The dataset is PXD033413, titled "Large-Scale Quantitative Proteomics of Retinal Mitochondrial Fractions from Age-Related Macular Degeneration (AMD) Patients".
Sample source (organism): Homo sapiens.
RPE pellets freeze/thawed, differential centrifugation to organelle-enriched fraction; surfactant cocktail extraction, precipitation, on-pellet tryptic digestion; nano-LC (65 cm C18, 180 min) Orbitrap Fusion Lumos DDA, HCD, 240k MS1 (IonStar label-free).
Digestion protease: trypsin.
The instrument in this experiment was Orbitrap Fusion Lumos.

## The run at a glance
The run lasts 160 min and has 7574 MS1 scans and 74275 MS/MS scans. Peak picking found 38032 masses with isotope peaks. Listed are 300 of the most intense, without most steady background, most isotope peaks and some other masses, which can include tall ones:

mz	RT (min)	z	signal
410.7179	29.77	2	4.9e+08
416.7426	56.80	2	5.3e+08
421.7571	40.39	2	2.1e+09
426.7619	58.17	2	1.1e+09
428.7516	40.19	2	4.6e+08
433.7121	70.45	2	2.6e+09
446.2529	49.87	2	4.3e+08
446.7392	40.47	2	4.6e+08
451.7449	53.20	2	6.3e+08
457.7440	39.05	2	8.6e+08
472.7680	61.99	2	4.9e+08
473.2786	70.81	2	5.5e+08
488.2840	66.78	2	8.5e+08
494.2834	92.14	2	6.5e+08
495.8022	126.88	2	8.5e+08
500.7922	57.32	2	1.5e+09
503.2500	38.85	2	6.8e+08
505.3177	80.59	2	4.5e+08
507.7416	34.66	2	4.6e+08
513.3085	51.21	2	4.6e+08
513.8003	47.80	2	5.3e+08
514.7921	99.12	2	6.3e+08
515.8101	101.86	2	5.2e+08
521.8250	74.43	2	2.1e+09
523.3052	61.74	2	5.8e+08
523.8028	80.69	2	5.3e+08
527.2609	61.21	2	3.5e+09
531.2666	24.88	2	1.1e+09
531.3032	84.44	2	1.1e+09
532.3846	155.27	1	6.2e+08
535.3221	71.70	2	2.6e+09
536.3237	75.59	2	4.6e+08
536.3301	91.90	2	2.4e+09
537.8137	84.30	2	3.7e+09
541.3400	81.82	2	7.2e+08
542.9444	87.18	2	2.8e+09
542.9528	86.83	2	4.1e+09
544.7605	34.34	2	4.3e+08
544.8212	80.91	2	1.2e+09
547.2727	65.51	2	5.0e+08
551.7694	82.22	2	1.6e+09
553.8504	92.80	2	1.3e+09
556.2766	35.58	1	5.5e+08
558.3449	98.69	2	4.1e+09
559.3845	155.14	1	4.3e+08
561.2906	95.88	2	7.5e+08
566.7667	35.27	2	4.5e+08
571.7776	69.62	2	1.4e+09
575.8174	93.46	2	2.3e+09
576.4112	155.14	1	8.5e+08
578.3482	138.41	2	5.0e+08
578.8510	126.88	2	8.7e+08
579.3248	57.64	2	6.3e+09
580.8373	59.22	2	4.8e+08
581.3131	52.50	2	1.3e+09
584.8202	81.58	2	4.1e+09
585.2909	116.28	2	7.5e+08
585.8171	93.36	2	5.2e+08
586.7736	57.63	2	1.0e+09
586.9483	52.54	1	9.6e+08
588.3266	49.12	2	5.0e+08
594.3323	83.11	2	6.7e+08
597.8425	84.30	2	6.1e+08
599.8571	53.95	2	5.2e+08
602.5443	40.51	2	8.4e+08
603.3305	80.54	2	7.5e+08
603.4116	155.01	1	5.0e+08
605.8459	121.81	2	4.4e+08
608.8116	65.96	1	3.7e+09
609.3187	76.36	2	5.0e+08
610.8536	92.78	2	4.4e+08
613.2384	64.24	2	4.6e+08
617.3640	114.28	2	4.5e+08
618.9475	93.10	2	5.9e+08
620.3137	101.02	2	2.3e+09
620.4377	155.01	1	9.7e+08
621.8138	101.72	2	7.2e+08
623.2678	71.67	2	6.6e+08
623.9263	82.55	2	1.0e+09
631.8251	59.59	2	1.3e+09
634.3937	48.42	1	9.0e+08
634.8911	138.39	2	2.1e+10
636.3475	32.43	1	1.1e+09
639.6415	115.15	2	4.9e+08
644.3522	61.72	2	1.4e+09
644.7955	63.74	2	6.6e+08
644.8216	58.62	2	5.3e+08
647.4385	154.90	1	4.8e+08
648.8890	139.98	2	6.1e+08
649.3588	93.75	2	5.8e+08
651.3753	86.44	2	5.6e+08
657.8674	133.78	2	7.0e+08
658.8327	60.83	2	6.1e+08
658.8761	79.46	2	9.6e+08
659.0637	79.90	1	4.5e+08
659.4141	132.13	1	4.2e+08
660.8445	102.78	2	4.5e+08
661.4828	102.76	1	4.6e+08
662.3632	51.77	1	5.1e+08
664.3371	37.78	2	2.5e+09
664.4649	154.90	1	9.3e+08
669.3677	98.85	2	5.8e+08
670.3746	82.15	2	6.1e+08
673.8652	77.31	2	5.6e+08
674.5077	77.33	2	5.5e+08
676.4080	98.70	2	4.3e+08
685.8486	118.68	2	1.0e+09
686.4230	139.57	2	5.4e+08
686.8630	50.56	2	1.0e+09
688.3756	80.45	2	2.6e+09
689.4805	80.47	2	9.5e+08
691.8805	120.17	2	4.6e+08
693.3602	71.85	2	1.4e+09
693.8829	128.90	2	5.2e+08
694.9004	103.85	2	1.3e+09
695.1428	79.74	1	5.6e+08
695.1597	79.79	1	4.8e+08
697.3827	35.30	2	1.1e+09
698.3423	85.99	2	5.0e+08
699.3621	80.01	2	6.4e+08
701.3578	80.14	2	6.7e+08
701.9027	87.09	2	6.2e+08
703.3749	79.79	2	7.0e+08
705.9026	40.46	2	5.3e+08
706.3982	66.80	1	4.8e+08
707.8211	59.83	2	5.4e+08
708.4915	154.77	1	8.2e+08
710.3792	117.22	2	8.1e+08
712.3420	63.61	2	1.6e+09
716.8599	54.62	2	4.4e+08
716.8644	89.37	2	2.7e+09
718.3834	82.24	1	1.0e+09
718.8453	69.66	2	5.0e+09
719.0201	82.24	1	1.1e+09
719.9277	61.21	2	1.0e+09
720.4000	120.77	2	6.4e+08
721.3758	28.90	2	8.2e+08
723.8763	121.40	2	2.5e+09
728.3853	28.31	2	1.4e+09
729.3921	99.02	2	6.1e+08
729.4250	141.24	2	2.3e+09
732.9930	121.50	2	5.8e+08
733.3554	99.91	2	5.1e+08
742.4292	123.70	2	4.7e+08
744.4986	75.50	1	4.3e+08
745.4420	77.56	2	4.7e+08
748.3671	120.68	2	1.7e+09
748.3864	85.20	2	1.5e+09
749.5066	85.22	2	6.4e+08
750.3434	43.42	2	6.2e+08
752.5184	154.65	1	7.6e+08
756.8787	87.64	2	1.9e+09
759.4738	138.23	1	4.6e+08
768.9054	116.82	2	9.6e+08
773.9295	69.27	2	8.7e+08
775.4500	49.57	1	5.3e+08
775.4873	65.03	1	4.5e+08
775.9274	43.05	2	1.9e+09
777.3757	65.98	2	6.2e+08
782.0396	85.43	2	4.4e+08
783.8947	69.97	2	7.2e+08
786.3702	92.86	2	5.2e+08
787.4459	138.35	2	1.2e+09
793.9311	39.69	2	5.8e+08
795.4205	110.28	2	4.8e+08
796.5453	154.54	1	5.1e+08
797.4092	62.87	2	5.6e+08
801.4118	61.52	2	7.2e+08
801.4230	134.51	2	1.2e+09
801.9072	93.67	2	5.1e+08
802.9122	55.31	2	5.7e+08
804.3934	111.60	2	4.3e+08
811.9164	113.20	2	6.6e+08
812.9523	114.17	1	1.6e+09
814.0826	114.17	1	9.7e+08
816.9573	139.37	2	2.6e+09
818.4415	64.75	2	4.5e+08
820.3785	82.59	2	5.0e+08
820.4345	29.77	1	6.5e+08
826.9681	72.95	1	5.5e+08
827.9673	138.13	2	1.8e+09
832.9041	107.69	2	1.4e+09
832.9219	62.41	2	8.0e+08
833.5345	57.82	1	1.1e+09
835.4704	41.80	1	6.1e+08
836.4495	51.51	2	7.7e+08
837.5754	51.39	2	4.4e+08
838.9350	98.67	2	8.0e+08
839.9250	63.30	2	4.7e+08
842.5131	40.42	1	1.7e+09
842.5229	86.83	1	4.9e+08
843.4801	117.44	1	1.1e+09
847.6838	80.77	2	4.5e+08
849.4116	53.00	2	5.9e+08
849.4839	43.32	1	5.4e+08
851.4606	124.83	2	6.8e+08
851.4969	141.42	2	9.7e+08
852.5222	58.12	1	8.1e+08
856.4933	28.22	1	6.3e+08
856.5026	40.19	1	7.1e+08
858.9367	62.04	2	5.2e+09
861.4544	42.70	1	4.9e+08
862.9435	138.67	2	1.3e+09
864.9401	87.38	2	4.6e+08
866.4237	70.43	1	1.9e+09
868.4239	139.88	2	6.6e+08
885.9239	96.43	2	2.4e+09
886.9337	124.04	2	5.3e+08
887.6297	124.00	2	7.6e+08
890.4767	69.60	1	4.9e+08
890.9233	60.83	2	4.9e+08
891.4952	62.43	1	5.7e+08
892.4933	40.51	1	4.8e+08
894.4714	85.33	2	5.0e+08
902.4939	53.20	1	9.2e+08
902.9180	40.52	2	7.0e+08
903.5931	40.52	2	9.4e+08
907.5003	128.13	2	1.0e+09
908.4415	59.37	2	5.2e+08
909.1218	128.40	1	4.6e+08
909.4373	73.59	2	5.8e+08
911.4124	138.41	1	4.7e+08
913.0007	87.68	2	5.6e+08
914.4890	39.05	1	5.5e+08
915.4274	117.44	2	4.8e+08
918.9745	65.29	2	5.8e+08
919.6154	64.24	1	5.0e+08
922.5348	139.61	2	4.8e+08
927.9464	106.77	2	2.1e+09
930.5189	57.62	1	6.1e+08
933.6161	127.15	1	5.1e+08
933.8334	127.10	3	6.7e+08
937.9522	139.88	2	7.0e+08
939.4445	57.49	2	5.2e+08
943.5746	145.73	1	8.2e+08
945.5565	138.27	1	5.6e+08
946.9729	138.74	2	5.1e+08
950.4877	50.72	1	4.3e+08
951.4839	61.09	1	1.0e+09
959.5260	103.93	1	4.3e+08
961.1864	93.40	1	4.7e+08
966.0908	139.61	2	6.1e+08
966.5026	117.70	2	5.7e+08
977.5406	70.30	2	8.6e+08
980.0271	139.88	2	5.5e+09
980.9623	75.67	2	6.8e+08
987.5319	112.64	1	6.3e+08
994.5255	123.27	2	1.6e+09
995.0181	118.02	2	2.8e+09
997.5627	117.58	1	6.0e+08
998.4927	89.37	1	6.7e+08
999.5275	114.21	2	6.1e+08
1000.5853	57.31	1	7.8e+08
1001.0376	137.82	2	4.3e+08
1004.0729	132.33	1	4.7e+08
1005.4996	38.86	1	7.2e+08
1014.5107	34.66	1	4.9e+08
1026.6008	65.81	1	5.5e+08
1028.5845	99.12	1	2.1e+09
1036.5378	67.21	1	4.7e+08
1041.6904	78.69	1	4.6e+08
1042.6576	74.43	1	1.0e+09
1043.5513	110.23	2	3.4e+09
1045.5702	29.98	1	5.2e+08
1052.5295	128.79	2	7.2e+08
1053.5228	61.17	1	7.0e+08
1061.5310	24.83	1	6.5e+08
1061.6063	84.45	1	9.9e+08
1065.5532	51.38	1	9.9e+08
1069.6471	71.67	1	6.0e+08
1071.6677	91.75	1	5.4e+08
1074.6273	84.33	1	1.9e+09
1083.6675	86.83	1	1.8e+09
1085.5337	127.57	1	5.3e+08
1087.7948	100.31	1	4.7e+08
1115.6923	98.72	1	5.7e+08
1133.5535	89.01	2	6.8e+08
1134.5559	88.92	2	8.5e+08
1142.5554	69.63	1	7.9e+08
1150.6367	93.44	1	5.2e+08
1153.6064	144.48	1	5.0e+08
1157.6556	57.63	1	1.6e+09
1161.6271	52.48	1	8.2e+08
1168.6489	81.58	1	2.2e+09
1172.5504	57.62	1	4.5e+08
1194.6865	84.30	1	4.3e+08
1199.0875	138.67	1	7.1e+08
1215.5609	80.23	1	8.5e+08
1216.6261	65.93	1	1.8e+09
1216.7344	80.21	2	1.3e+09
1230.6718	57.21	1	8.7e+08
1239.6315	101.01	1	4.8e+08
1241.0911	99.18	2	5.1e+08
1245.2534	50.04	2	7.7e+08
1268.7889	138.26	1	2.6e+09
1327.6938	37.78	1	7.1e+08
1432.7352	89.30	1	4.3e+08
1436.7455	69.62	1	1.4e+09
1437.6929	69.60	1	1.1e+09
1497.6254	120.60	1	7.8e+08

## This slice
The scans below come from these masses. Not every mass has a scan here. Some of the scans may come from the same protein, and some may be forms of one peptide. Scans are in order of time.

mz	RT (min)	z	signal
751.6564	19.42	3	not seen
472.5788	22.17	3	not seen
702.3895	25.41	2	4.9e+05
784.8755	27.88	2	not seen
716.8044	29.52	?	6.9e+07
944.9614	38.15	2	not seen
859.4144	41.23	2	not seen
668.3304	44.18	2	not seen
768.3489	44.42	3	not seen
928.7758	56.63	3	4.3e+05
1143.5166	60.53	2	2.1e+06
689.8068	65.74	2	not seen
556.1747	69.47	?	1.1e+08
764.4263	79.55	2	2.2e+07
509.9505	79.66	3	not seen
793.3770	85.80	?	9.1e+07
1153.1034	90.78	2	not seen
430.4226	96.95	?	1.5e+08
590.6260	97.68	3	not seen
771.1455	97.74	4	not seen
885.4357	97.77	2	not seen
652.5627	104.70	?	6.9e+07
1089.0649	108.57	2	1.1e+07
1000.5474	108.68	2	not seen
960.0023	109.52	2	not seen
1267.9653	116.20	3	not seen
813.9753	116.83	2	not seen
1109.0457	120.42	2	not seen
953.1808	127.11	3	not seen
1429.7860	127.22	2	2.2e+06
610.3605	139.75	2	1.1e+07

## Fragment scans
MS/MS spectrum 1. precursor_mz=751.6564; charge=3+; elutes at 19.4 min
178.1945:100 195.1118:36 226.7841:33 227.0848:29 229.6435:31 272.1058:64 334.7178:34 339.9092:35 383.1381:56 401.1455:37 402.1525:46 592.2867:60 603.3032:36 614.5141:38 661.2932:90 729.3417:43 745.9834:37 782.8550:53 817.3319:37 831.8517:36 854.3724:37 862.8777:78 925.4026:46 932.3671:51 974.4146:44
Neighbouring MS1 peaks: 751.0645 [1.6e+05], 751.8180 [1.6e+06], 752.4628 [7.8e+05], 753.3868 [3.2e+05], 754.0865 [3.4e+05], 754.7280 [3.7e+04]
Suggested sequence: C[+39.9949]KEQC[+57.0215]SRPPTC[+57.0215]HHTSQEK
Est. probability: 40%
From: NF-X1-type zinc finger protein NFXL1 (NFXL1, Q6ZNB6), if the peptide is right
Interpreted peaks: 195.1118 = int(PP), 272.1058 = b2, 383.1381 = b3-H2O, 401.1455 = b3, 592.2867 = y5, 661.2932 = y11 2+, 729.3417 = y6, 745.9834 = prec-NH3 3+, 782.8550 = y13 2+, 854.3724 = y14-NH3 2+, 862.8777 = y14 2+, 932.3671 = b7

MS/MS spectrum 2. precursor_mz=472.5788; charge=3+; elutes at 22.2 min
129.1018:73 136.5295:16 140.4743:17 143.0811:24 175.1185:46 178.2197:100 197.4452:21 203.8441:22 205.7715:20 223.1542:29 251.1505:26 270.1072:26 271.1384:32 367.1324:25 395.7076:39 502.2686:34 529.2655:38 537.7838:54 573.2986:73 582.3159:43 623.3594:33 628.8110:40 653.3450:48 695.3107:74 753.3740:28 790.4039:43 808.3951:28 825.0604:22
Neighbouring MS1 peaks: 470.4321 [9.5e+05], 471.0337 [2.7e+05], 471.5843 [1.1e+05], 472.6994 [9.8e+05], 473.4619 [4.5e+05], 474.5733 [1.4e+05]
Suggested sequence: AAQAAAAAHAAQAHR
Est. probability: 99%
From: Phosphatidylinositol 4-kinase type 2-alpha (PI4K2A, Q9BTU6)
Interpreted peaks: 143.0811 = b2, 175.1185 = y1, 271.1384 = b3, 395.7076 = y7 2+, 502.2686 = y10 2+, 529.2655 = y11-NH3 2+, 537.7838 = y11 2+, 573.2986 = y12 2+, 582.3159 = y5, 628.8110 = y13-NH3 2+, 653.3450 = y6, 790.4039 = y7

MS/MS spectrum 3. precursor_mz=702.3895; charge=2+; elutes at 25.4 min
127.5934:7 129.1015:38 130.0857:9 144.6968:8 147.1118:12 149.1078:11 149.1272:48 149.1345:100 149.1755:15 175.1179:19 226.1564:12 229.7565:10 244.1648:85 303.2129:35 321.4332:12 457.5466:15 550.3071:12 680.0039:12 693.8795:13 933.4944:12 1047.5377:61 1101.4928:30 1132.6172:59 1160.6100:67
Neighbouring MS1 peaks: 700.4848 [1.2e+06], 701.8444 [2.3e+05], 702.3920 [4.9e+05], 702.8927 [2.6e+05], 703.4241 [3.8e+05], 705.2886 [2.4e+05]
Suggested sequence: RPAPQPASGANIPK
Est. probability: 90%
From: Triacylglycerol hydrolase DDHD2 (DDHD2, O94830)
Interpreted peaks: 129.1015 = y1-H2O, 130.0857 = y1-NH3, 147.1118 = y1, 226.1564 = y2-H2O, 244.1648 = y2, 550.3071 = b5, 693.8795 = prec-NH3 2+, 933.4944 = b10, 1047.5377 = b11, 1132.6172 = y12-H2O, 1160.6100 = b12

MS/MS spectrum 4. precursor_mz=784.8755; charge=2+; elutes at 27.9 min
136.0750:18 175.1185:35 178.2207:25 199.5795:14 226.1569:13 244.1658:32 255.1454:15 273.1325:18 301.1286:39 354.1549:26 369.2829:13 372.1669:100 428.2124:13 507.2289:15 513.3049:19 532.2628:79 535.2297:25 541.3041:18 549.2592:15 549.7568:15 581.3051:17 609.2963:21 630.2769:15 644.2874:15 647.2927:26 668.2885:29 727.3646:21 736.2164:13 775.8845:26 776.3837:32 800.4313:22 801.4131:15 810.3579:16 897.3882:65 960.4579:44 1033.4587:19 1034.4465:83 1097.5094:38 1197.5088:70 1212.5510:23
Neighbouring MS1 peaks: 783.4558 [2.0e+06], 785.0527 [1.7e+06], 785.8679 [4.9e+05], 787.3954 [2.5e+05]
Suggested sequence: DKLDHC[+57.0215]LQEASPR
Est. probability: 98%
From: GH3 domain-containing protein (GHDC, Q8N2G8)
Interpreted peaks: 175.1185 = y1, 255.1454 = y2-NH3, 549.2592 = y9 2+, 549.7568 = y9 2+ isotope, 581.3051 = a5, 609.2963 = b5, 727.3646 = y12 2+, 775.8845 = prec-H2O 2+, 776.3837 = prec-H2O 2+ isotope, 800.4313 = y7, 960.4579 = y8, 1097.5094 = y9, 1212.5510 = y10

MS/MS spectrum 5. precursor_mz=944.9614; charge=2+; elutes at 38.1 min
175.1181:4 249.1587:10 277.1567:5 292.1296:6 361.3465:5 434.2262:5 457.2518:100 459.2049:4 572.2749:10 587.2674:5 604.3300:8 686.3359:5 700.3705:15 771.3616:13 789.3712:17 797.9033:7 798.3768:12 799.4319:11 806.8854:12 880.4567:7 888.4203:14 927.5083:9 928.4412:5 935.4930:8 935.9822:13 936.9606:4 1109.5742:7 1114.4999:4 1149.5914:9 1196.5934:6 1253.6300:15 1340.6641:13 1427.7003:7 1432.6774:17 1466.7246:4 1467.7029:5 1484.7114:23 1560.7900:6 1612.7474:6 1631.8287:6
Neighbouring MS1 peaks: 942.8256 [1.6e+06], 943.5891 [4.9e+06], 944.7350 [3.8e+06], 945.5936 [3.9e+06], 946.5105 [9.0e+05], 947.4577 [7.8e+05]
Suggested sequence: IYQGSSGSYFVKDPQGR
Est. probability: 99%
From: Phosphatidylinositol 4-kinase type 2-alpha (PI4K2A, Q9BTU6)
Interpreted peaks: 175.1181 = y1, 249.1587 = a2, 277.1567 = b2, 292.1296 = int(YQ), 457.2518 = y4, 572.2749 = y5, 700.3705 = y6, 798.3768 = y15-NH3 2+, 799.4319 = y7, 806.8854 = y15 2+, 888.4203 = y16 2+, 1109.5742 = y9, 1196.5934 = y10, 1253.6300 = y11, 1340.6641 = y12, 1427.7003 = y13, 1432.6774 = b13, 1466.7246 = y14-H2O, 1467.7029 = y14-NH3, 1484.7114 = y14, 1612.7474 = y15

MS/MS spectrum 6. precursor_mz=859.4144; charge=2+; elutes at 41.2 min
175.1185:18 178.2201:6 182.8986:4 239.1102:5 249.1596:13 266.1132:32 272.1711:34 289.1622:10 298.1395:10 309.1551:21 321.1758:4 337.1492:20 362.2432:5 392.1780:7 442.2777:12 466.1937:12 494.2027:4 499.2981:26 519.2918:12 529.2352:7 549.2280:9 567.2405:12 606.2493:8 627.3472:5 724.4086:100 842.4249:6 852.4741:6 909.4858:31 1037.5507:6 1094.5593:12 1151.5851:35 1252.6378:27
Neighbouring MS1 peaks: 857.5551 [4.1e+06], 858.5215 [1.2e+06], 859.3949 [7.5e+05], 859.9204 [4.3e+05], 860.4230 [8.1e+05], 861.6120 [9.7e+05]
Suggested sequence: [-17.0265]-QGPAETGGQGQPQGPGLR
Est. probability: 99%
From: Protein SCO2 homolog, mitochondrial (SCO2, O43819)
Interpreted peaks: 175.1185 = y1, 266.1132 = b3, 298.1395 = int(PAE), 309.1551 = a4, 337.1492 = b4, 442.2777 = y4, 466.1937 = b5, 499.2981 = y5, 549.2280 = b6-H2O, 567.2405 = b6, 606.2493 = b7-H2O, 627.3472 = y6, 724.4086 = y7, 852.4741 = y8, 909.4858 = y9, 1037.5507 = y10, 1094.5593 = y11, 1151.5851 = y12, 1252.6378 = y13

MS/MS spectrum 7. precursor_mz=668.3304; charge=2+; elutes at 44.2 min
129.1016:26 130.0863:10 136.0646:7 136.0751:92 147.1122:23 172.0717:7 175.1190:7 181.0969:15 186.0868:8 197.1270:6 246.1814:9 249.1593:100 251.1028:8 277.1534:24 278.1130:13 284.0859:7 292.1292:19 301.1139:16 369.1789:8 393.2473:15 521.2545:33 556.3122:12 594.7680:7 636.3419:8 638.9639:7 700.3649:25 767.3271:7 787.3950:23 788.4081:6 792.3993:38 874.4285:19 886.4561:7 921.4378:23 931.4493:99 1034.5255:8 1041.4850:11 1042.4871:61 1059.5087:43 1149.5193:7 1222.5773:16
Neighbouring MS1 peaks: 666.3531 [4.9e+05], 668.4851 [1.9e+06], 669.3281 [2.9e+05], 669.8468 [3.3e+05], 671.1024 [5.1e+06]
Relative to scan 5, the neutral mass is about 553.26 Da lighter. Shared peaks include scan 5's b2. Moved by the same mass: that scan's y6 to 147.1122 (y1 here), y9 to 556.3122 (y4 here), y11 to 700.3649 (y6 here), y12 to 787.3950 (y7 here), y13 to 874.4285 (y8 here).
Suggested sequence: IYQGSSGSYFVK
Est. probability: 99%
From: Phosphatidylinositol 4-kinase type 2-alpha (PI4K2A, Q9BTU6)
Interpreted peaks: 129.1016 = y1-H2O, 130.0863 = y1-NH3, 136.0751 = Imm-Y, 147.1122 = y1, 186.0868 = int(QG), 246.1814 = y2, 249.1593 = a2, 251.1028 = int(SY), 277.1534 = b2, 292.1292 = int(YQ), 393.2473 = y3, 521.2545 = y10-H2O 2+, 556.3122 = y4, 700.3649 = y6, 787.3950 = y7, 874.4285 = y8, 931.4493 = y9, 1042.4871 = y10-NH3, 1059.5087 = y10, 1222.5773 = y11

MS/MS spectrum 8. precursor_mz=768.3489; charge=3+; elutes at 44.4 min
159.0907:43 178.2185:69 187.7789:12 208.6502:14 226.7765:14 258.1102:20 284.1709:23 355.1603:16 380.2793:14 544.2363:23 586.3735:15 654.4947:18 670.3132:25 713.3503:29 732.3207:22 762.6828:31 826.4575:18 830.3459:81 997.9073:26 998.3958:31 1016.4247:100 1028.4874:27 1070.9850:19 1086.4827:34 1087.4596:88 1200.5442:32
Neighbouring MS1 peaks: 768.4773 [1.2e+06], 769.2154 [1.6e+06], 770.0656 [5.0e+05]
Suggested sequence: QEAEKYPGAELAWC[+57.0215]QEEHK
Est. probability: 90%
From: 2-oxoglutarate dehydrogenase-like, mitochondrial (OGDHL, Q9ULD0)
Interpreted peaks: 159.0907 = Imm-W, 258.1102 = b2, 284.1709 = y2, 355.1603 = int(PGAE), 544.2363 = y8 2+, 670.3132 = y5, 732.3207 = b6-NH3, 830.3459 = y6, 1016.4247 = y7, 1086.4827 = b10-NH3, 1087.4596 = y8, 1200.5442 = y9

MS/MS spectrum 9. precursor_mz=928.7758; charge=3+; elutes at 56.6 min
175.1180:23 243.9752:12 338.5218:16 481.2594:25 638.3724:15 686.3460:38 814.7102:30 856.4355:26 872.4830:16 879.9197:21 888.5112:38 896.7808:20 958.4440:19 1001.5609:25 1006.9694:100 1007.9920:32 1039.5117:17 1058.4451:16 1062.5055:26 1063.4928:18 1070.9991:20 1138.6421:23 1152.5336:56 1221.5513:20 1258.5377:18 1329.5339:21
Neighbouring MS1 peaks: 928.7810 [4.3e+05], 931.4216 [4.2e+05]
Suggested sequence: LMVHYQPVAGSDDWGSTPTEQGRPR
Est. probability: 90%
From: Triacylglycerol hydrolase DDHD2 (DDHD2, O94830)
Interpreted peaks: 175.1180 = y1, 481.2594 = b4, 958.4440 = y18 2+, 1006.9694 = y19 2+, 1070.9991 = y20 2+, 1152.5336 = y21 2+

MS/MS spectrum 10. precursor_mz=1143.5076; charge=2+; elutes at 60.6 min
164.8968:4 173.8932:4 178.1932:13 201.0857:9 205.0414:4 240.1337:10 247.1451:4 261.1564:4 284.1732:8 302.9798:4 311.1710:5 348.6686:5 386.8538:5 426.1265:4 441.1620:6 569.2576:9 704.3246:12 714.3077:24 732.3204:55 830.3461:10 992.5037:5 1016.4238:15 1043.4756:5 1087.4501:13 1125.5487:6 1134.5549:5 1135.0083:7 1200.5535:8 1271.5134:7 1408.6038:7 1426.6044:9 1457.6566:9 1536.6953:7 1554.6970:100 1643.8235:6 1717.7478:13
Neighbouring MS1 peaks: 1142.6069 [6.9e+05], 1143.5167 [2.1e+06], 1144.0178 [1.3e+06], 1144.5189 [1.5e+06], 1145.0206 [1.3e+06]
Against scan 8, this peptide measures about 17.02 Da lighter. The peaks in common include scan 8's y2, y6, y7, y8 and y9.
Suggested sequence: [-17.0265]-QEAEKYPGAELAWC[+57.0215]QEEHK
Est. probability: 99%
From: 2-oxoglutarate dehydrogenase-like, mitochondrial (OGDHL, Q9ULD0)
Interpreted peaks: 201.0857 = int(EA), 284.1732 = y2, 441.1620 = b4, 569.2576 = b5, 704.3246 = a6, 714.3077 = b6-H2O, 732.3204 = b6, 830.3461 = y6, 1016.4238 = y7, 1087.4501 = y8, 1135.0083 = prec-NH3 2+, 1200.5535 = y9, 1457.6566 = y12, 1536.6953 = y13-H2O, 1554.6970 = y13, 1717.7478 = y14

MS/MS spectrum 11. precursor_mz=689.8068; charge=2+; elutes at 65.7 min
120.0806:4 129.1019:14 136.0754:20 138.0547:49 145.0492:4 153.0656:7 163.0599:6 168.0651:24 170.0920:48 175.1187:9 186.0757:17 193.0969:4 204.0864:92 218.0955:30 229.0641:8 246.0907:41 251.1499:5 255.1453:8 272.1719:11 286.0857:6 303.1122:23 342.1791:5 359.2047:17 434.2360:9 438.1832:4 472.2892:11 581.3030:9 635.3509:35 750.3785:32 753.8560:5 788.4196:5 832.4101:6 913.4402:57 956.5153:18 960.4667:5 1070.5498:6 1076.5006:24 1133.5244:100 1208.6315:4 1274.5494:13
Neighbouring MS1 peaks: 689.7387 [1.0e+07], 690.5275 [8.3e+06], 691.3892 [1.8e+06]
Suggested sequence: NMGYYDYISPR
Est. probability: 99%
From: 2-oxoglutarate dehydrogenase-like, mitochondrial (OGDHL, Q9ULD0)
Interpreted peaks: 136.0754 = Imm-Y, 175.1187 = y1, 218.0955 = a2, 229.0641 = b2-NH3, 246.0907 = b2, 255.1453 = y2-NH3, 272.1719 = y2, 286.0857 = b3-NH3, 303.1122 = b3, 342.1791 = y3-NH3, 359.2047 = y3, 472.2892 = y4, 635.3509 = y5, 750.3785 = y6, 913.4402 = y7, 1076.5006 = y8, 1133.5244 = y9

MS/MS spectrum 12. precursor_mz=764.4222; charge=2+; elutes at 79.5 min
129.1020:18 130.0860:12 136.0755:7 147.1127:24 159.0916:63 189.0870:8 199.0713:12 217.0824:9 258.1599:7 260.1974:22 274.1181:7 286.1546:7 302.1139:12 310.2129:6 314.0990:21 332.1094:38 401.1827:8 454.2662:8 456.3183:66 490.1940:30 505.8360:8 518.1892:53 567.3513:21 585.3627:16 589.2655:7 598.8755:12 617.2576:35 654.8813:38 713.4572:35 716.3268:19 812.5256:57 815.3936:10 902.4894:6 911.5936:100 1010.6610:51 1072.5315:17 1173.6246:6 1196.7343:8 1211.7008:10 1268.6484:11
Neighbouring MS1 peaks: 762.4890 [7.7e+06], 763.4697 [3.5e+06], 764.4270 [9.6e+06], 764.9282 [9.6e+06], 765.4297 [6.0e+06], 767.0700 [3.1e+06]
Suggested sequence: DTDWVVVKEPVIK
Est. probability: 99%
From: Phosphatidylinositol 4-kinase type 2-alpha (PI4K2A, Q9BTU6)
Interpreted peaks: 129.1020 = y1-H2O, 130.0860 = y1-NH3, 147.1127 = y1, 159.0916 = Imm-W, 189.0870 = a2, 199.0713 = b2-H2O, 217.0824 = b2, 258.1599 = int(WV-CO), 260.1974 = y2, 274.1181 = int(DW-CO), 286.1546 = int(WV), 302.1139 = int(DW), 310.2129 = int(PVI), 314.0990 = b3-H2O, 332.1094 = b3, 401.1827 = int(DWV), 454.2662 = int(VKEP), 456.3183 = y4, 490.1940 = a4, 505.8360 = y9 2+, 518.1892 = b4, 567.3513 = y5-H2O, 585.3627 = y5, 589.2655 = a5, 598.8755 = y10 2+, 617.2576 = b5, 713.4572 = y6, 716.3268 = b6, 812.5256 = y7, 815.3936 = b7, 911.5936 = y8, 1010.6610 = y9, 1072.5315 = b9, 1196.7343 = y10, 1268.6484 = b11

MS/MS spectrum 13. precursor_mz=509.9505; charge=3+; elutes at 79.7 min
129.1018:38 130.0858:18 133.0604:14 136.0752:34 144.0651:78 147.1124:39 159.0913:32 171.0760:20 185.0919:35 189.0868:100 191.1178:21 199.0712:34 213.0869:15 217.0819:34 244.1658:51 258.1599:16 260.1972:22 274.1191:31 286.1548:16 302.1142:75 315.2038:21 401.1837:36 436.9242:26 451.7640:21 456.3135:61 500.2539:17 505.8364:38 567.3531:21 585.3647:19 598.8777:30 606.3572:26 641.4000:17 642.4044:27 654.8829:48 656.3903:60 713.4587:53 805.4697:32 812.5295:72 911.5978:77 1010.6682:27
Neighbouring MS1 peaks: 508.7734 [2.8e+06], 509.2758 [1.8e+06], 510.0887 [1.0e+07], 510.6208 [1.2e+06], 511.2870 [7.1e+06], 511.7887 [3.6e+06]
The same neutral mass as scan 12, at another charge and at about the same time. Shared peaks include scan 12's y4, y5, y6, y7, y8, y9, y9 2+ and y10 2+.
Suggested sequence: DTDWVVVKEPVIK
Est. probability: 99%
From: Phosphatidylinositol 4-kinase type 2-alpha (PI4K2A, Q9BTU6)
Interpreted peaks: 129.1018 = y1-H2O, 130.0858 = y1-NH3, 147.1124 = y1, 159.0913 = Imm-W, 189.0868 = a2, 199.0712 = b2-H2O, 217.0819 = b2, 258.1599 = int(WV-CO), 260.1972 = y2, 274.1191 = int(DW-CO), 286.1548 = int(WV), 302.1142 = int(DW), 401.1837 = int(DWV), 456.3135 = y4, 500.2539 = int(DWVV), 505.8364 = y9 2+, 567.3531 = y5-H2O, 585.3647 = y5, 598.8777 = y10 2+, 656.3903 = y11 2+, 713.4587 = y6, 812.5295 = y7, 911.5978 = y8, 1010.6682 = y9

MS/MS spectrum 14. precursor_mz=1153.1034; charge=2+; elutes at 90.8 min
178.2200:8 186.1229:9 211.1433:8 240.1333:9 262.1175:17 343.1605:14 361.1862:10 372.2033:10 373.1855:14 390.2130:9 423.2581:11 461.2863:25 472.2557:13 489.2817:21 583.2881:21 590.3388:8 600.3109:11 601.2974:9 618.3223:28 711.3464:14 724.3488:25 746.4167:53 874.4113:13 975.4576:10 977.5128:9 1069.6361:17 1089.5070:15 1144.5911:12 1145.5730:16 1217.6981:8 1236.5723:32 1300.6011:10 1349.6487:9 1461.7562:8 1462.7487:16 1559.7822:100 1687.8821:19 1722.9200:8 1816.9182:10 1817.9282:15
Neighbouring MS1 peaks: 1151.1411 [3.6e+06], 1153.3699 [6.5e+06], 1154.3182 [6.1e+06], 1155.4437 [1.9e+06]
Suggested sequence: KFNVEKPLIFNTYQC[+57.0215]YLK
Est. probability: 99%
From: Proline dehydrogenase 1, mitochondrial (PRODH, O43272)
Interpreted peaks: 211.1433 = int(PL), 262.1175 = int(FN), 343.1605 = int(NVE), 361.1862 = int(FNV), 372.2033 = b3-H2O, 373.1855 = b3-NH3, 390.2130 = b3, 423.2581 = y3, 461.2863 = a4, 472.2557 = b4-NH3, 489.2817 = b4, 583.2881 = y4, 600.3109 = b5-H2O, 601.2974 = b5-NH3, 618.3223 = b5, 711.3464 = y5, 746.4167 = b6, 874.4113 = y6, 975.4576 = y7, 1069.6361 = b9, 1089.5070 = y8, 1144.5911 = prec-NH3 2+, 1236.5723 = y9, 1349.6487 = y10, 1462.7487 = y11, 1559.7822 = y12, 1687.8821 = y13, 1722.9200 = b14, 1816.9182 = y14, 1817.9282 = y14 isotope

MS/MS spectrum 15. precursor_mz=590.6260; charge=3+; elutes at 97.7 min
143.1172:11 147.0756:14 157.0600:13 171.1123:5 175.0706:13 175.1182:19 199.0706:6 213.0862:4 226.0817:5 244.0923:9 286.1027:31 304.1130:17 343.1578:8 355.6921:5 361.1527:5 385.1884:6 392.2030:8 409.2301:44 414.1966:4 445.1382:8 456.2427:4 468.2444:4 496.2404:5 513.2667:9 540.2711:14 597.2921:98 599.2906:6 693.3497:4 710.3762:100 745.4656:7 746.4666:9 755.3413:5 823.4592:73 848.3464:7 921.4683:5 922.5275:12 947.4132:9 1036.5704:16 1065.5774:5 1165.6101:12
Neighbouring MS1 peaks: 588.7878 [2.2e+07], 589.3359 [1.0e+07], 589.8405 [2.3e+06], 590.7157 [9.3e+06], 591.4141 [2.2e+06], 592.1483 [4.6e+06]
Suggested sequence: SSEMGIENVILGMPHR
Est. probability: 99%
From: 2-oxoglutarate dehydrogenase-like, mitochondrial (OGDHL, Q9ULD0)
Interpreted peaks: 143.1172 = int(GI-CO), 147.0756 = a2, 157.0600 = b2-H2O, 171.1123 = int(GI), 175.0706 = b2, 175.1182 = y1, 226.0817 = int(EN-H2O), 244.0923 = int(EN), 286.1027 = b3-H2O, 304.1130 = b3, 343.1578 = int(ENV), 355.6921 = y6 2+, 392.2030 = y3-NH3, 409.2301 = y3, 414.1966 = int(GIEN), 456.2427 = int(IENV), 540.2711 = y4, 597.2921 = y5, 693.3497 = y6-NH3, 710.3762 = y6, 823.4592 = y7, 848.3464 = b8, 922.5275 = y8, 947.4132 = b9, 1036.5704 = y9, 1165.6101 = y10

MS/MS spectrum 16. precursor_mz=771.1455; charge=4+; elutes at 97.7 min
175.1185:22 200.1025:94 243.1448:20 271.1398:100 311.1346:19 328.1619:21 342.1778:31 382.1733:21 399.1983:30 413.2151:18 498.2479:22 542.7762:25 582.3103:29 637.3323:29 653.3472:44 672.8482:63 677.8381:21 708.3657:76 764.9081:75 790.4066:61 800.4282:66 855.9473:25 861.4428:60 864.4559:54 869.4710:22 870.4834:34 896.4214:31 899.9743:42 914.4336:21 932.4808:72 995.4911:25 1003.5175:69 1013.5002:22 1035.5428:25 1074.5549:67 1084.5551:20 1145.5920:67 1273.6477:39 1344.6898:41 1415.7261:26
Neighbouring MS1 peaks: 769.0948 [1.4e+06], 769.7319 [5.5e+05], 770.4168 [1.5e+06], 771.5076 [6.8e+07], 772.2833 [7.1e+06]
Against scan 2, the neutral mass is about 1665.84 Da heavier. The peaks in common include that scan's y1, y5, y6 and y7.
Suggested sequence: GAAAQGQTQTVAAQAQALAAQAAAAAHAAQAHR
Est. probability: 99%
From: Phosphatidylinositol 4-kinase type 2-alpha (PI4K2A, Q9BTU6)
Interpreted peaks: 175.1185 = y1, 200.1025 = b3, 243.1448 = a4, 271.1398 = b4, 328.1619 = int(QAQ), 342.1778 = int(AAAQ), 382.1733 = b5-NH3, 399.1983 = b5, 582.3103 = y5, 637.3323 = y13 2+, 653.3472 = y6, 672.8482 = y14 2+, 708.3657 = y15 2+, 764.9081 = y16 2+, 790.4066 = y7, 800.4282 = y17 2+, 855.9473 = y18-NH3 2+, 861.4428 = y8, 864.4559 = y18 2+, 896.4214 = b10-H2O, 899.9743 = y19 2+, 914.4336 = b10, 932.4808 = y9, 995.4911 = b11-H2O, 1003.5175 = y10, 1013.5002 = b11, 1074.5549 = y11, 1145.5920 = y12, 1273.6477 = y13, 1344.6898 = y14, 1415.7261 = y15

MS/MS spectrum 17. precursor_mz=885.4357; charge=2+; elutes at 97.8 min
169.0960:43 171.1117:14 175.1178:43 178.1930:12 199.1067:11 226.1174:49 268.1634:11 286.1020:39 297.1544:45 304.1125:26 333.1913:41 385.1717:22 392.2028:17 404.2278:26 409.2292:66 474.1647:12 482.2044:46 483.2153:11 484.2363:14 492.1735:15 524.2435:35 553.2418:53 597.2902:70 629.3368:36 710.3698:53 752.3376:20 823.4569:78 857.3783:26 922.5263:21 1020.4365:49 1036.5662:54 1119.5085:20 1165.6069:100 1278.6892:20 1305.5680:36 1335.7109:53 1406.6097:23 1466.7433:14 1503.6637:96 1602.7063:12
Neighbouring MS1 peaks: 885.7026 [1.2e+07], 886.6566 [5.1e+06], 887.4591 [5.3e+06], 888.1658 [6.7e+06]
Same neutral mass as scan 15, at another charge and at about the same time. Shared peaks include that scan's y1, y3, y5, y6, y7, y8, y9 and y10.
Suggested sequence: SSEMGIENVILGMPHR
Est. probability: 99%
From: 2-oxoglutarate dehydrogenase-like, mitochondrial (OGDHL, Q9ULD0)
Interpreted peaks: 171.1117 = int(GI), 175.1178 = y1, 286.1020 = b3-H2O, 304.1125 = b3, 392.2028 = y3-NH3, 409.2292 = y3, 474.1647 = b5-H2O, 492.1735 = b5, 597.2902 = y5, 710.3698 = y6, 823.4569 = y7, 922.5263 = y8, 1036.5662 = y9, 1165.6069 = y10, 1278.6892 = y11, 1335.7109 = y12, 1466.7433 = y13
Apparently also in the isolation window: APVPTGEVYFADSFDR (2+), giving 169.0960 = b2, 268.1634 = b3, 524.2435 = y4, 857.3783 = y7, 1020.4365 = y8, 1119.5085 = y9, 1305.5680 = y11, 1406.6097 = y12, 1503.6637 = y13

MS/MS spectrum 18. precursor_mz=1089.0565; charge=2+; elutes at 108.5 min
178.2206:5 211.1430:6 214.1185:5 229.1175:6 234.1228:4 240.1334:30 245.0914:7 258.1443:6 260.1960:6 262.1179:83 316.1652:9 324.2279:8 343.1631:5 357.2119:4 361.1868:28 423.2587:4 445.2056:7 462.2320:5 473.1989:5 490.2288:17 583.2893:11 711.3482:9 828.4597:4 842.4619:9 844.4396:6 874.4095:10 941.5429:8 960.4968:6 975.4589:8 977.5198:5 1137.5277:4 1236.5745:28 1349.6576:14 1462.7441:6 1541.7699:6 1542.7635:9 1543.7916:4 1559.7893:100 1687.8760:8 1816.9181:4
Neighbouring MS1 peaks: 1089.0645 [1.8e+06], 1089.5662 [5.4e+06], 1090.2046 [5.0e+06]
Compared with scan 14, this peptide measures about 128.09 Da lighter. Recurring here: scan 14's y6, y7, y9, y10, y11, y12, y13 and y14. Moved by the same mass: that scan's b3 to 262.1179 (b2 here), b4 to 361.1868 (b3 here), b5 to 490.2288 (b4 here), b9 to 941.5429 (b8 here).
Suggested sequence: FNVEKPLIFNTYQC[+57.0215]YLK
Est. probability: 99%
From: Proline dehydrogenase 1, mitochondrial (PRODH, O43272)
Interpreted peaks: 211.1430 = int(PL), 214.1185 = int(NV), 229.1175 = int(VE), 234.1228 = a2, 240.1334 = int(EK-H2O), 245.0914 = b2-NH3, 258.1443 = int(EK), 260.1960 = y2, 262.1179 = b2, 324.2279 = int(PLI), 343.1631 = int(NVE), 357.2119 = int(VEK), 361.1868 = b3, 423.2587 = y3, 462.2320 = a4, 473.1989 = b4-NH3, 490.2288 = b4, 583.2893 = y4, 711.3482 = y5, 828.4597 = b7, 844.4396 = y13 2+, 874.4095 = y6, 941.5429 = b8, 975.4589 = y7, 1236.5745 = y9, 1349.6576 = y10, 1462.7441 = y11, 1541.7699 = y12-H2O, 1542.7635 = y12-NH3, 1559.7893 = y12, 1687.8760 = y13, 1816.9181 = y14

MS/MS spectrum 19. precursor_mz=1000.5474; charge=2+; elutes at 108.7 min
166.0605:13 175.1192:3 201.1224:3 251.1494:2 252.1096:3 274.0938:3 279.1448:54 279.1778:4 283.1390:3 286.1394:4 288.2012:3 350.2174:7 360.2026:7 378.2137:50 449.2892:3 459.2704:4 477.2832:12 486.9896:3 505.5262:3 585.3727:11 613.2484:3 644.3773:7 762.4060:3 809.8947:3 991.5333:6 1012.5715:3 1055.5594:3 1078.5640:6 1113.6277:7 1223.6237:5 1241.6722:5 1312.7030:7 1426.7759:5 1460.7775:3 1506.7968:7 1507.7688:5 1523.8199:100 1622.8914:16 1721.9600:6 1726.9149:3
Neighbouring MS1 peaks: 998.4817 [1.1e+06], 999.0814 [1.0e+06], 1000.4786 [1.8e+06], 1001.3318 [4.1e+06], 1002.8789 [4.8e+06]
Suggested sequence: [+27.9949]-HLVVPNAQTGQLEPLLSR
Est. probability: 90%
From: Proline dehydrogenase 1, mitochondrial (PRODH, O43272)
Interpreted peaks: 166.0605 = b1, 175.1192 = y1, 201.1224 = int(LS), 251.1494 = a2, 279.1448 = b2, 283.1390 = int(PNA), 350.2174 = a3, 360.2026 = b3-H2O, 378.2137 = b3, 449.2892 = a4, 459.2704 = b4-H2O, 477.2832 = b4, 585.3727 = y5, 762.4060 = y14 2+, 991.5333 = prec-H2O 2+, 1012.5715 = y9, 1113.6277 = y10, 1241.6722 = y11, 1426.7759 = y13, 1506.7968 = y14-NH3, 1523.8199 = y14, 1622.8914 = y15, 1721.9600 = y16

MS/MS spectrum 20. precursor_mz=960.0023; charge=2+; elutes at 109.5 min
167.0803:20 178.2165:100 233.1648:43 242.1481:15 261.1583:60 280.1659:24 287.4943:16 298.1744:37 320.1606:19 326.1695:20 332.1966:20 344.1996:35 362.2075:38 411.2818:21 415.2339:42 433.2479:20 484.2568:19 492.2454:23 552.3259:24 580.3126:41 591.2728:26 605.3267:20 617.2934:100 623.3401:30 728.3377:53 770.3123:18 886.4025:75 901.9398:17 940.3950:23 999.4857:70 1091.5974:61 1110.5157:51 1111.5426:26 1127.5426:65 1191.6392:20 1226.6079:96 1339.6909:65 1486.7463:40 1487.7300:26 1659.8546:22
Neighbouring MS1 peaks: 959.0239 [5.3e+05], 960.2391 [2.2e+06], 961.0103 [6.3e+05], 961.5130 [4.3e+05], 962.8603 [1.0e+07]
Suggested sequence: FLTAFLVQISAHSDQNK
Est. probability: 99%
From: Rho GTPase-activating protein 1 (ARHGAP1, Q07960)
Interpreted peaks: 233.1648 = a2, 242.1481 = int(QI), 261.1583 = b2, 320.1606 = int(TAF), 332.1966 = int(AFL), 344.1996 = b3-H2O, 362.2075 = b3, 415.2339 = b4-H2O, 433.2479 = b4, 580.3126 = b5, 591.2728 = y5, 728.3377 = y6, 886.4025 = y8, 999.4857 = y9, 1110.5157 = y10-NH3, 1127.5426 = y10, 1226.6079 = y11, 1339.6909 = y12, 1486.7463 = y13

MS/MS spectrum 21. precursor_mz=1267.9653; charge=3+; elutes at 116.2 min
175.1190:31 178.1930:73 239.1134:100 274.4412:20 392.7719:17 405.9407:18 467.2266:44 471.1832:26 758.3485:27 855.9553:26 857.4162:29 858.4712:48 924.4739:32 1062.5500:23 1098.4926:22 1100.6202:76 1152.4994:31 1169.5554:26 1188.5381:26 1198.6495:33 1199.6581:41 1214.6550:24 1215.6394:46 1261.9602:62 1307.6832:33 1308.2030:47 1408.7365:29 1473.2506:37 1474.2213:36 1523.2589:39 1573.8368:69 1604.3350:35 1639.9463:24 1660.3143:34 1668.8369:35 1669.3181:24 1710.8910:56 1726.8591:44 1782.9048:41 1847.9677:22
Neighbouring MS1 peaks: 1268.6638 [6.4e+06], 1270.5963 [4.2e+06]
Suggested sequence: HTLDQYVESDYTLLYLHHGLTSDNKPSLSWLR
Est. probability: 90%
From: Rho GTPase-activating protein 1 (ARHGAP1, Q07960)
Interpreted peaks: 175.1190 = y1, 239.1134 = b2, 467.2266 = b4, 758.3485 = b6, 855.9553 = y15 2+, 857.4162 = b7, 858.4712 = y7, 924.4739 = y16 2+, 1062.5500 = y18 2+, 1100.6202 = y9, 1188.5381 = b10, 1215.6394 = y10, 1261.9602 = prec-H2O 3+, 1307.6832 = y22 2+, 1408.7365 = y24 2+, 1473.2506 = y25 2+, 1573.8368 = y14, 1604.3350 = y27 2+, 1710.8910 = y15, 1847.9677 = y16

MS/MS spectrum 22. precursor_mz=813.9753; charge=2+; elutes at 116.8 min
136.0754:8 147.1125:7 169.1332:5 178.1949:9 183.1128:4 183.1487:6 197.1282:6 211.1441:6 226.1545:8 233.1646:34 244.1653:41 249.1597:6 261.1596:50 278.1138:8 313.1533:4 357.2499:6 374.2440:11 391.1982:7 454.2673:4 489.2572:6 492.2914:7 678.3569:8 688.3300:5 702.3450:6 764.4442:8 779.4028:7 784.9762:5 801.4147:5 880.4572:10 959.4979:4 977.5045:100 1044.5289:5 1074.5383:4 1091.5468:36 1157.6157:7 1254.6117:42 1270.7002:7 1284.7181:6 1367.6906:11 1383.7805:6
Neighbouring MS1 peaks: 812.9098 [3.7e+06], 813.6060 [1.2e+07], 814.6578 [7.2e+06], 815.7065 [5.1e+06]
Suggested sequence: VPFSQEIKDLILPK
Est. probability: 99%
From: Phosphatidylinositol 4-kinase type 2-alpha (PI4K2A, Q9BTU6)
Interpreted peaks: 147.1125 = y1, 169.1332 = a2, 197.1282 = b2, 226.1545 = y2-H2O, 244.1653 = y2, 357.2499 = y3, 688.3300 = b6, 702.3450 = int(PFSQEI), 764.4442 = y13 2+, 801.4147 = b7, 1044.5289 = b9, 1157.6157 = b10, 1270.7002 = b11, 1383.7805 = b12
Apparently also in the isolation window: LFIYNPTTGEFLGR (2+), giving 261.1596 = b2, 374.2440 = b3, 492.2914 = y4, 678.3569 = y6, 779.4028 = y7, 880.4572 = y8, 977.5045 = y9, 1091.5468 = y10, 1254.6117 = y11, 1367.6906 = y12

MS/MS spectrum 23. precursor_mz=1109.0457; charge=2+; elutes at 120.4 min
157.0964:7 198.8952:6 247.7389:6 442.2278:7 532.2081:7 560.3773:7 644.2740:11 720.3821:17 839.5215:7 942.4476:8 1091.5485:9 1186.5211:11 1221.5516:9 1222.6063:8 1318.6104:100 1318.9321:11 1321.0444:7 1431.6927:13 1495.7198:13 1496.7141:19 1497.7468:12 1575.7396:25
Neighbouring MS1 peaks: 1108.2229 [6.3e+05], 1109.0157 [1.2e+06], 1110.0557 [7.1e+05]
Suggested sequence: VTSGPSLGSLPPAAMESMESLR
Est. probability: 90%
From: Phospholipase D1 (PLD1, Q13393)
Interpreted peaks: 442.2278 = b5, 1221.5516 = y11, 1318.6104 = y12, 1431.6927 = y13, 1495.7198 = b16, 1496.7141 = b16 isotope, 1575.7396 = y15

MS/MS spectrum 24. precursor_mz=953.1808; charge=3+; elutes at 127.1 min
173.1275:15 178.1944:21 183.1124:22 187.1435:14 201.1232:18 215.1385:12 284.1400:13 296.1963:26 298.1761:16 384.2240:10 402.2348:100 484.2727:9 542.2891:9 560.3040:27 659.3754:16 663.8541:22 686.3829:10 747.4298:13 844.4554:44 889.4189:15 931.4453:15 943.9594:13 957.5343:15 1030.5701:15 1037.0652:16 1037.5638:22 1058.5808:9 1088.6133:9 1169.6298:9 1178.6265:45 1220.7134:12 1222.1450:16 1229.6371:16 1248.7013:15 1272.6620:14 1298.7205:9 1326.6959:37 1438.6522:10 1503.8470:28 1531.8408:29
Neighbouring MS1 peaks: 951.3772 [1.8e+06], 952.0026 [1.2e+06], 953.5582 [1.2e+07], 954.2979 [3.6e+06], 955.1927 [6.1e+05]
Suggested sequence: VTLTSPWPRPLPWPGNTLGQVGTPGTK
Est. probability: 99%
From: GH3 domain-containing protein (GHDC, Q8N2G8)
Interpreted peaks: 173.1275 = a2, 183.1124 = b2-H2O, 187.1435 = int(TL-CO), 201.1232 = b2, 215.1385 = int(TL), 284.1400 = int(PW), 296.1963 = b3-H2O, 384.2240 = y4-H2O, 402.2348 = y4, 484.2727 = b5-H2O, 542.2891 = y6-H2O, 560.3040 = y6, 659.3754 = y7, 663.8541 = y14 2+, 747.4298 = int(PWPRPL), 844.4554 = y9, 957.5343 = y10, 1037.0652 = y20 2+, 1037.5638 = y20 2+ isotope, 1058.5808 = y11, 1169.6298 = b22-NH3 2+, 1178.6265 = y22 2+, 1220.7134 = a11, 1222.1450 = y23 2+, 1229.6371 = y13, 1248.7013 = b11, 1272.6620 = y24 2+, 1326.6959 = y14, 1503.8470 = a13, 1531.8408 = b13

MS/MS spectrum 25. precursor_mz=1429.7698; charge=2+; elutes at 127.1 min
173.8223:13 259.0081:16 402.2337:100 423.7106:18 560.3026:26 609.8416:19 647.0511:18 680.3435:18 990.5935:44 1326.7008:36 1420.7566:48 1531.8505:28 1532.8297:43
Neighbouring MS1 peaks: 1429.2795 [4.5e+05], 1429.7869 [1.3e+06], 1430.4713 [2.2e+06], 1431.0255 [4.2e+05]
Suggested sequence: VTLTSPWPRPLPWPGNTLGQVGTPGTK with an M+1 precursor
Est. probability: 60%
From: GH3 domain-containing protein (GHDC, Q8N2G8), if the peptide is right
Interpreted peaks: 402.2337 = y4, 560.3026 = y6, 1326.7008 = y14, 1420.7566 = prec-NH3 2+, 1531.8505 = b13

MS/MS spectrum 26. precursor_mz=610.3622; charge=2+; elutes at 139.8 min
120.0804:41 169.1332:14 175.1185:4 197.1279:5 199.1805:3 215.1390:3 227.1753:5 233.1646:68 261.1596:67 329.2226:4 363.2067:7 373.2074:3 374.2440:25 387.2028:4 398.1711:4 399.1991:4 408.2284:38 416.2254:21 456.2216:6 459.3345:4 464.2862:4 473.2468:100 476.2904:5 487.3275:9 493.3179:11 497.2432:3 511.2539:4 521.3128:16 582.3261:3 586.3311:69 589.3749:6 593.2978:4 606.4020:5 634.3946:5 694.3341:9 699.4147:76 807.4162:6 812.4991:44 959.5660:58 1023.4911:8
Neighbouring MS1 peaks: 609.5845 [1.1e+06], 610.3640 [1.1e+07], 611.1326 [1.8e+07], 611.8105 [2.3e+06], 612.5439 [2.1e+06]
Suggested sequence: FLFILLGPSGR
Est. probability: 99%
From: Electrogenic sodium bicarbonate cotransporter 4 (SLC4A5, Q9BY07)
Interpreted peaks: 120.0804 = Imm-F, 175.1185 = y1, 199.1805 = int(IL-CO), 227.1753 = int(IL), 233.1646 = a2, 261.1596 = b2, 374.2440 = int(LFI), 399.1991 = y4-NH3, 408.2284 = b3, 416.2254 = y4, 456.2216 = y5-NH3, 473.2468 = y5, 487.3275 = int(LFIL), 493.3179 = a4, 521.3128 = b4, 586.3311 = y6, 606.4020 = a5, 634.3946 = b5, 699.4147 = y7, 812.4991 = y8, 959.5660 = y9

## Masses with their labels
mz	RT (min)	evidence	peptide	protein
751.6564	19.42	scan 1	C[+39.9949]KEQC[+57.0215]SRPPTC[+57.0215]HHTSQEK (only a guess)	NFXL1, if the peptide is right
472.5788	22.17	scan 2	AAQAAAAAHAAQAHR	PI4K2A
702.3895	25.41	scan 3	RPAPQPASGANIPK	DDHD2
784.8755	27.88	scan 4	DKLDHC[+57.0215]LQEASPR	GHDC
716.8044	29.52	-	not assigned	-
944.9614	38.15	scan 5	IYQGSSGSYFVKDPQGR	PI4K2A
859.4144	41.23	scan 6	[-17.0265]-QGPAETGGQGQPQGPGLR	SCO2
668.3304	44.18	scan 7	IYQGSSGSYFVK	PI4K2A
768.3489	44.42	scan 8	QEAEKYPGAELAWC[+57.0215]QEEHK	OGDHL
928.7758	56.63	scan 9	LMVHYQPVAGSDDWGSTPTEQGRPR	DDHD2
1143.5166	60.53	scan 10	[-17.0265]-QEAEKYPGAELAWC[+57.0215]QEEHK	OGDHL
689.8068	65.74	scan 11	NMGYYDYISPR	OGDHL
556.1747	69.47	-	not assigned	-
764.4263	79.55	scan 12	DTDWVVVKEPVIK	PI4K2A
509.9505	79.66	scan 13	DTDWVVVKEPVIK	PI4K2A
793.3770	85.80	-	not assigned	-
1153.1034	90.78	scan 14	KFNVEKPLIFNTYQC[+57.0215]YLK	PRODH
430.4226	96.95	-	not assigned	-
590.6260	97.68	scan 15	SSEMGIENVILGMPHR	OGDHL
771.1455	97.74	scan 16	GAAAQGQTQTVAAQAQALAAQAAAAAHAAQAHR	PI4K2A
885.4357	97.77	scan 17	SSEMGIENVILGMPHR	OGDHL
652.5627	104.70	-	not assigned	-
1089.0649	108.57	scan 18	FNVEKPLIFNTYQC[+57.0215]YLK	PRODH
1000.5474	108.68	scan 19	[+27.9949]-HLVVPNAQTGQLEPLLSR	PRODH
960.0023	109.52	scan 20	FLTAFLVQISAHSDQNK	ARHGAP1
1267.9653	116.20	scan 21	HTLDQYVESDYTLLYLHHGLTSDNKPSLSWLR	ARHGAP1
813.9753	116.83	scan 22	VPFSQEIKDLILPK	PI4K2A
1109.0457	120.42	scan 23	VTSGPSLGSLPPAAMESMESLR	PLD1
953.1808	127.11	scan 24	VTLTSPWPRPLPWPGNTLGQVGTPGTK	GHDC
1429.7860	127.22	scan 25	VTLTSPWPRPLPWPGNTLGQVGTPGTK with an M+1 precursor (uncertain)	GHDC, if the peptide is right
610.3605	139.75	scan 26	FLFILLGPSGR	SLC4A5

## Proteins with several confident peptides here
- Scans 2, 5, 7, 12, 13, 16 and 22: 6 peptides of Phosphatidylinositol 4-kinase type 2-alpha (PI4K2A, Q9BTU6). These scans cover residues 67-99, 130-146, 329-341 and 374-387 of its 479 residues.
- Scans 3 and 9: 2 peptides of Triacylglycerol hydrolase DDHD2 (DDHD2, O94830). These scans cover residues 168-192 and 452-465 of its 711 residues.
- Scans 4 and 24: 2 peptides of GH3 domain-containing protein (GHDC, Q8N2G8). These scans cover residues 154-180 and 457-469 of its 530 residues. Scan 25 may belong here too.
- Scans 8, 10, 11, 15 and 17: 3 peptides of 2-oxoglutarate dehydrogenase-like, mitochondrial (OGDHL, Q9ULD0). These scans cover residues 284-299 and 929-958 of its 1010 residues.
- Scans 14, 18 and 19: 3 peptides of Proline dehydrogenase 1, mitochondrial (PRODH, O43272). These scans cover residues 330-347 and 400-417 of its 600 residues.
- Scans 20 and 21: 2 peptides of Rho GTPase-activating protein 1 (ARHGAP1, Q07960). These scans cover residues 110-141 and 370-386 of its 439 residues.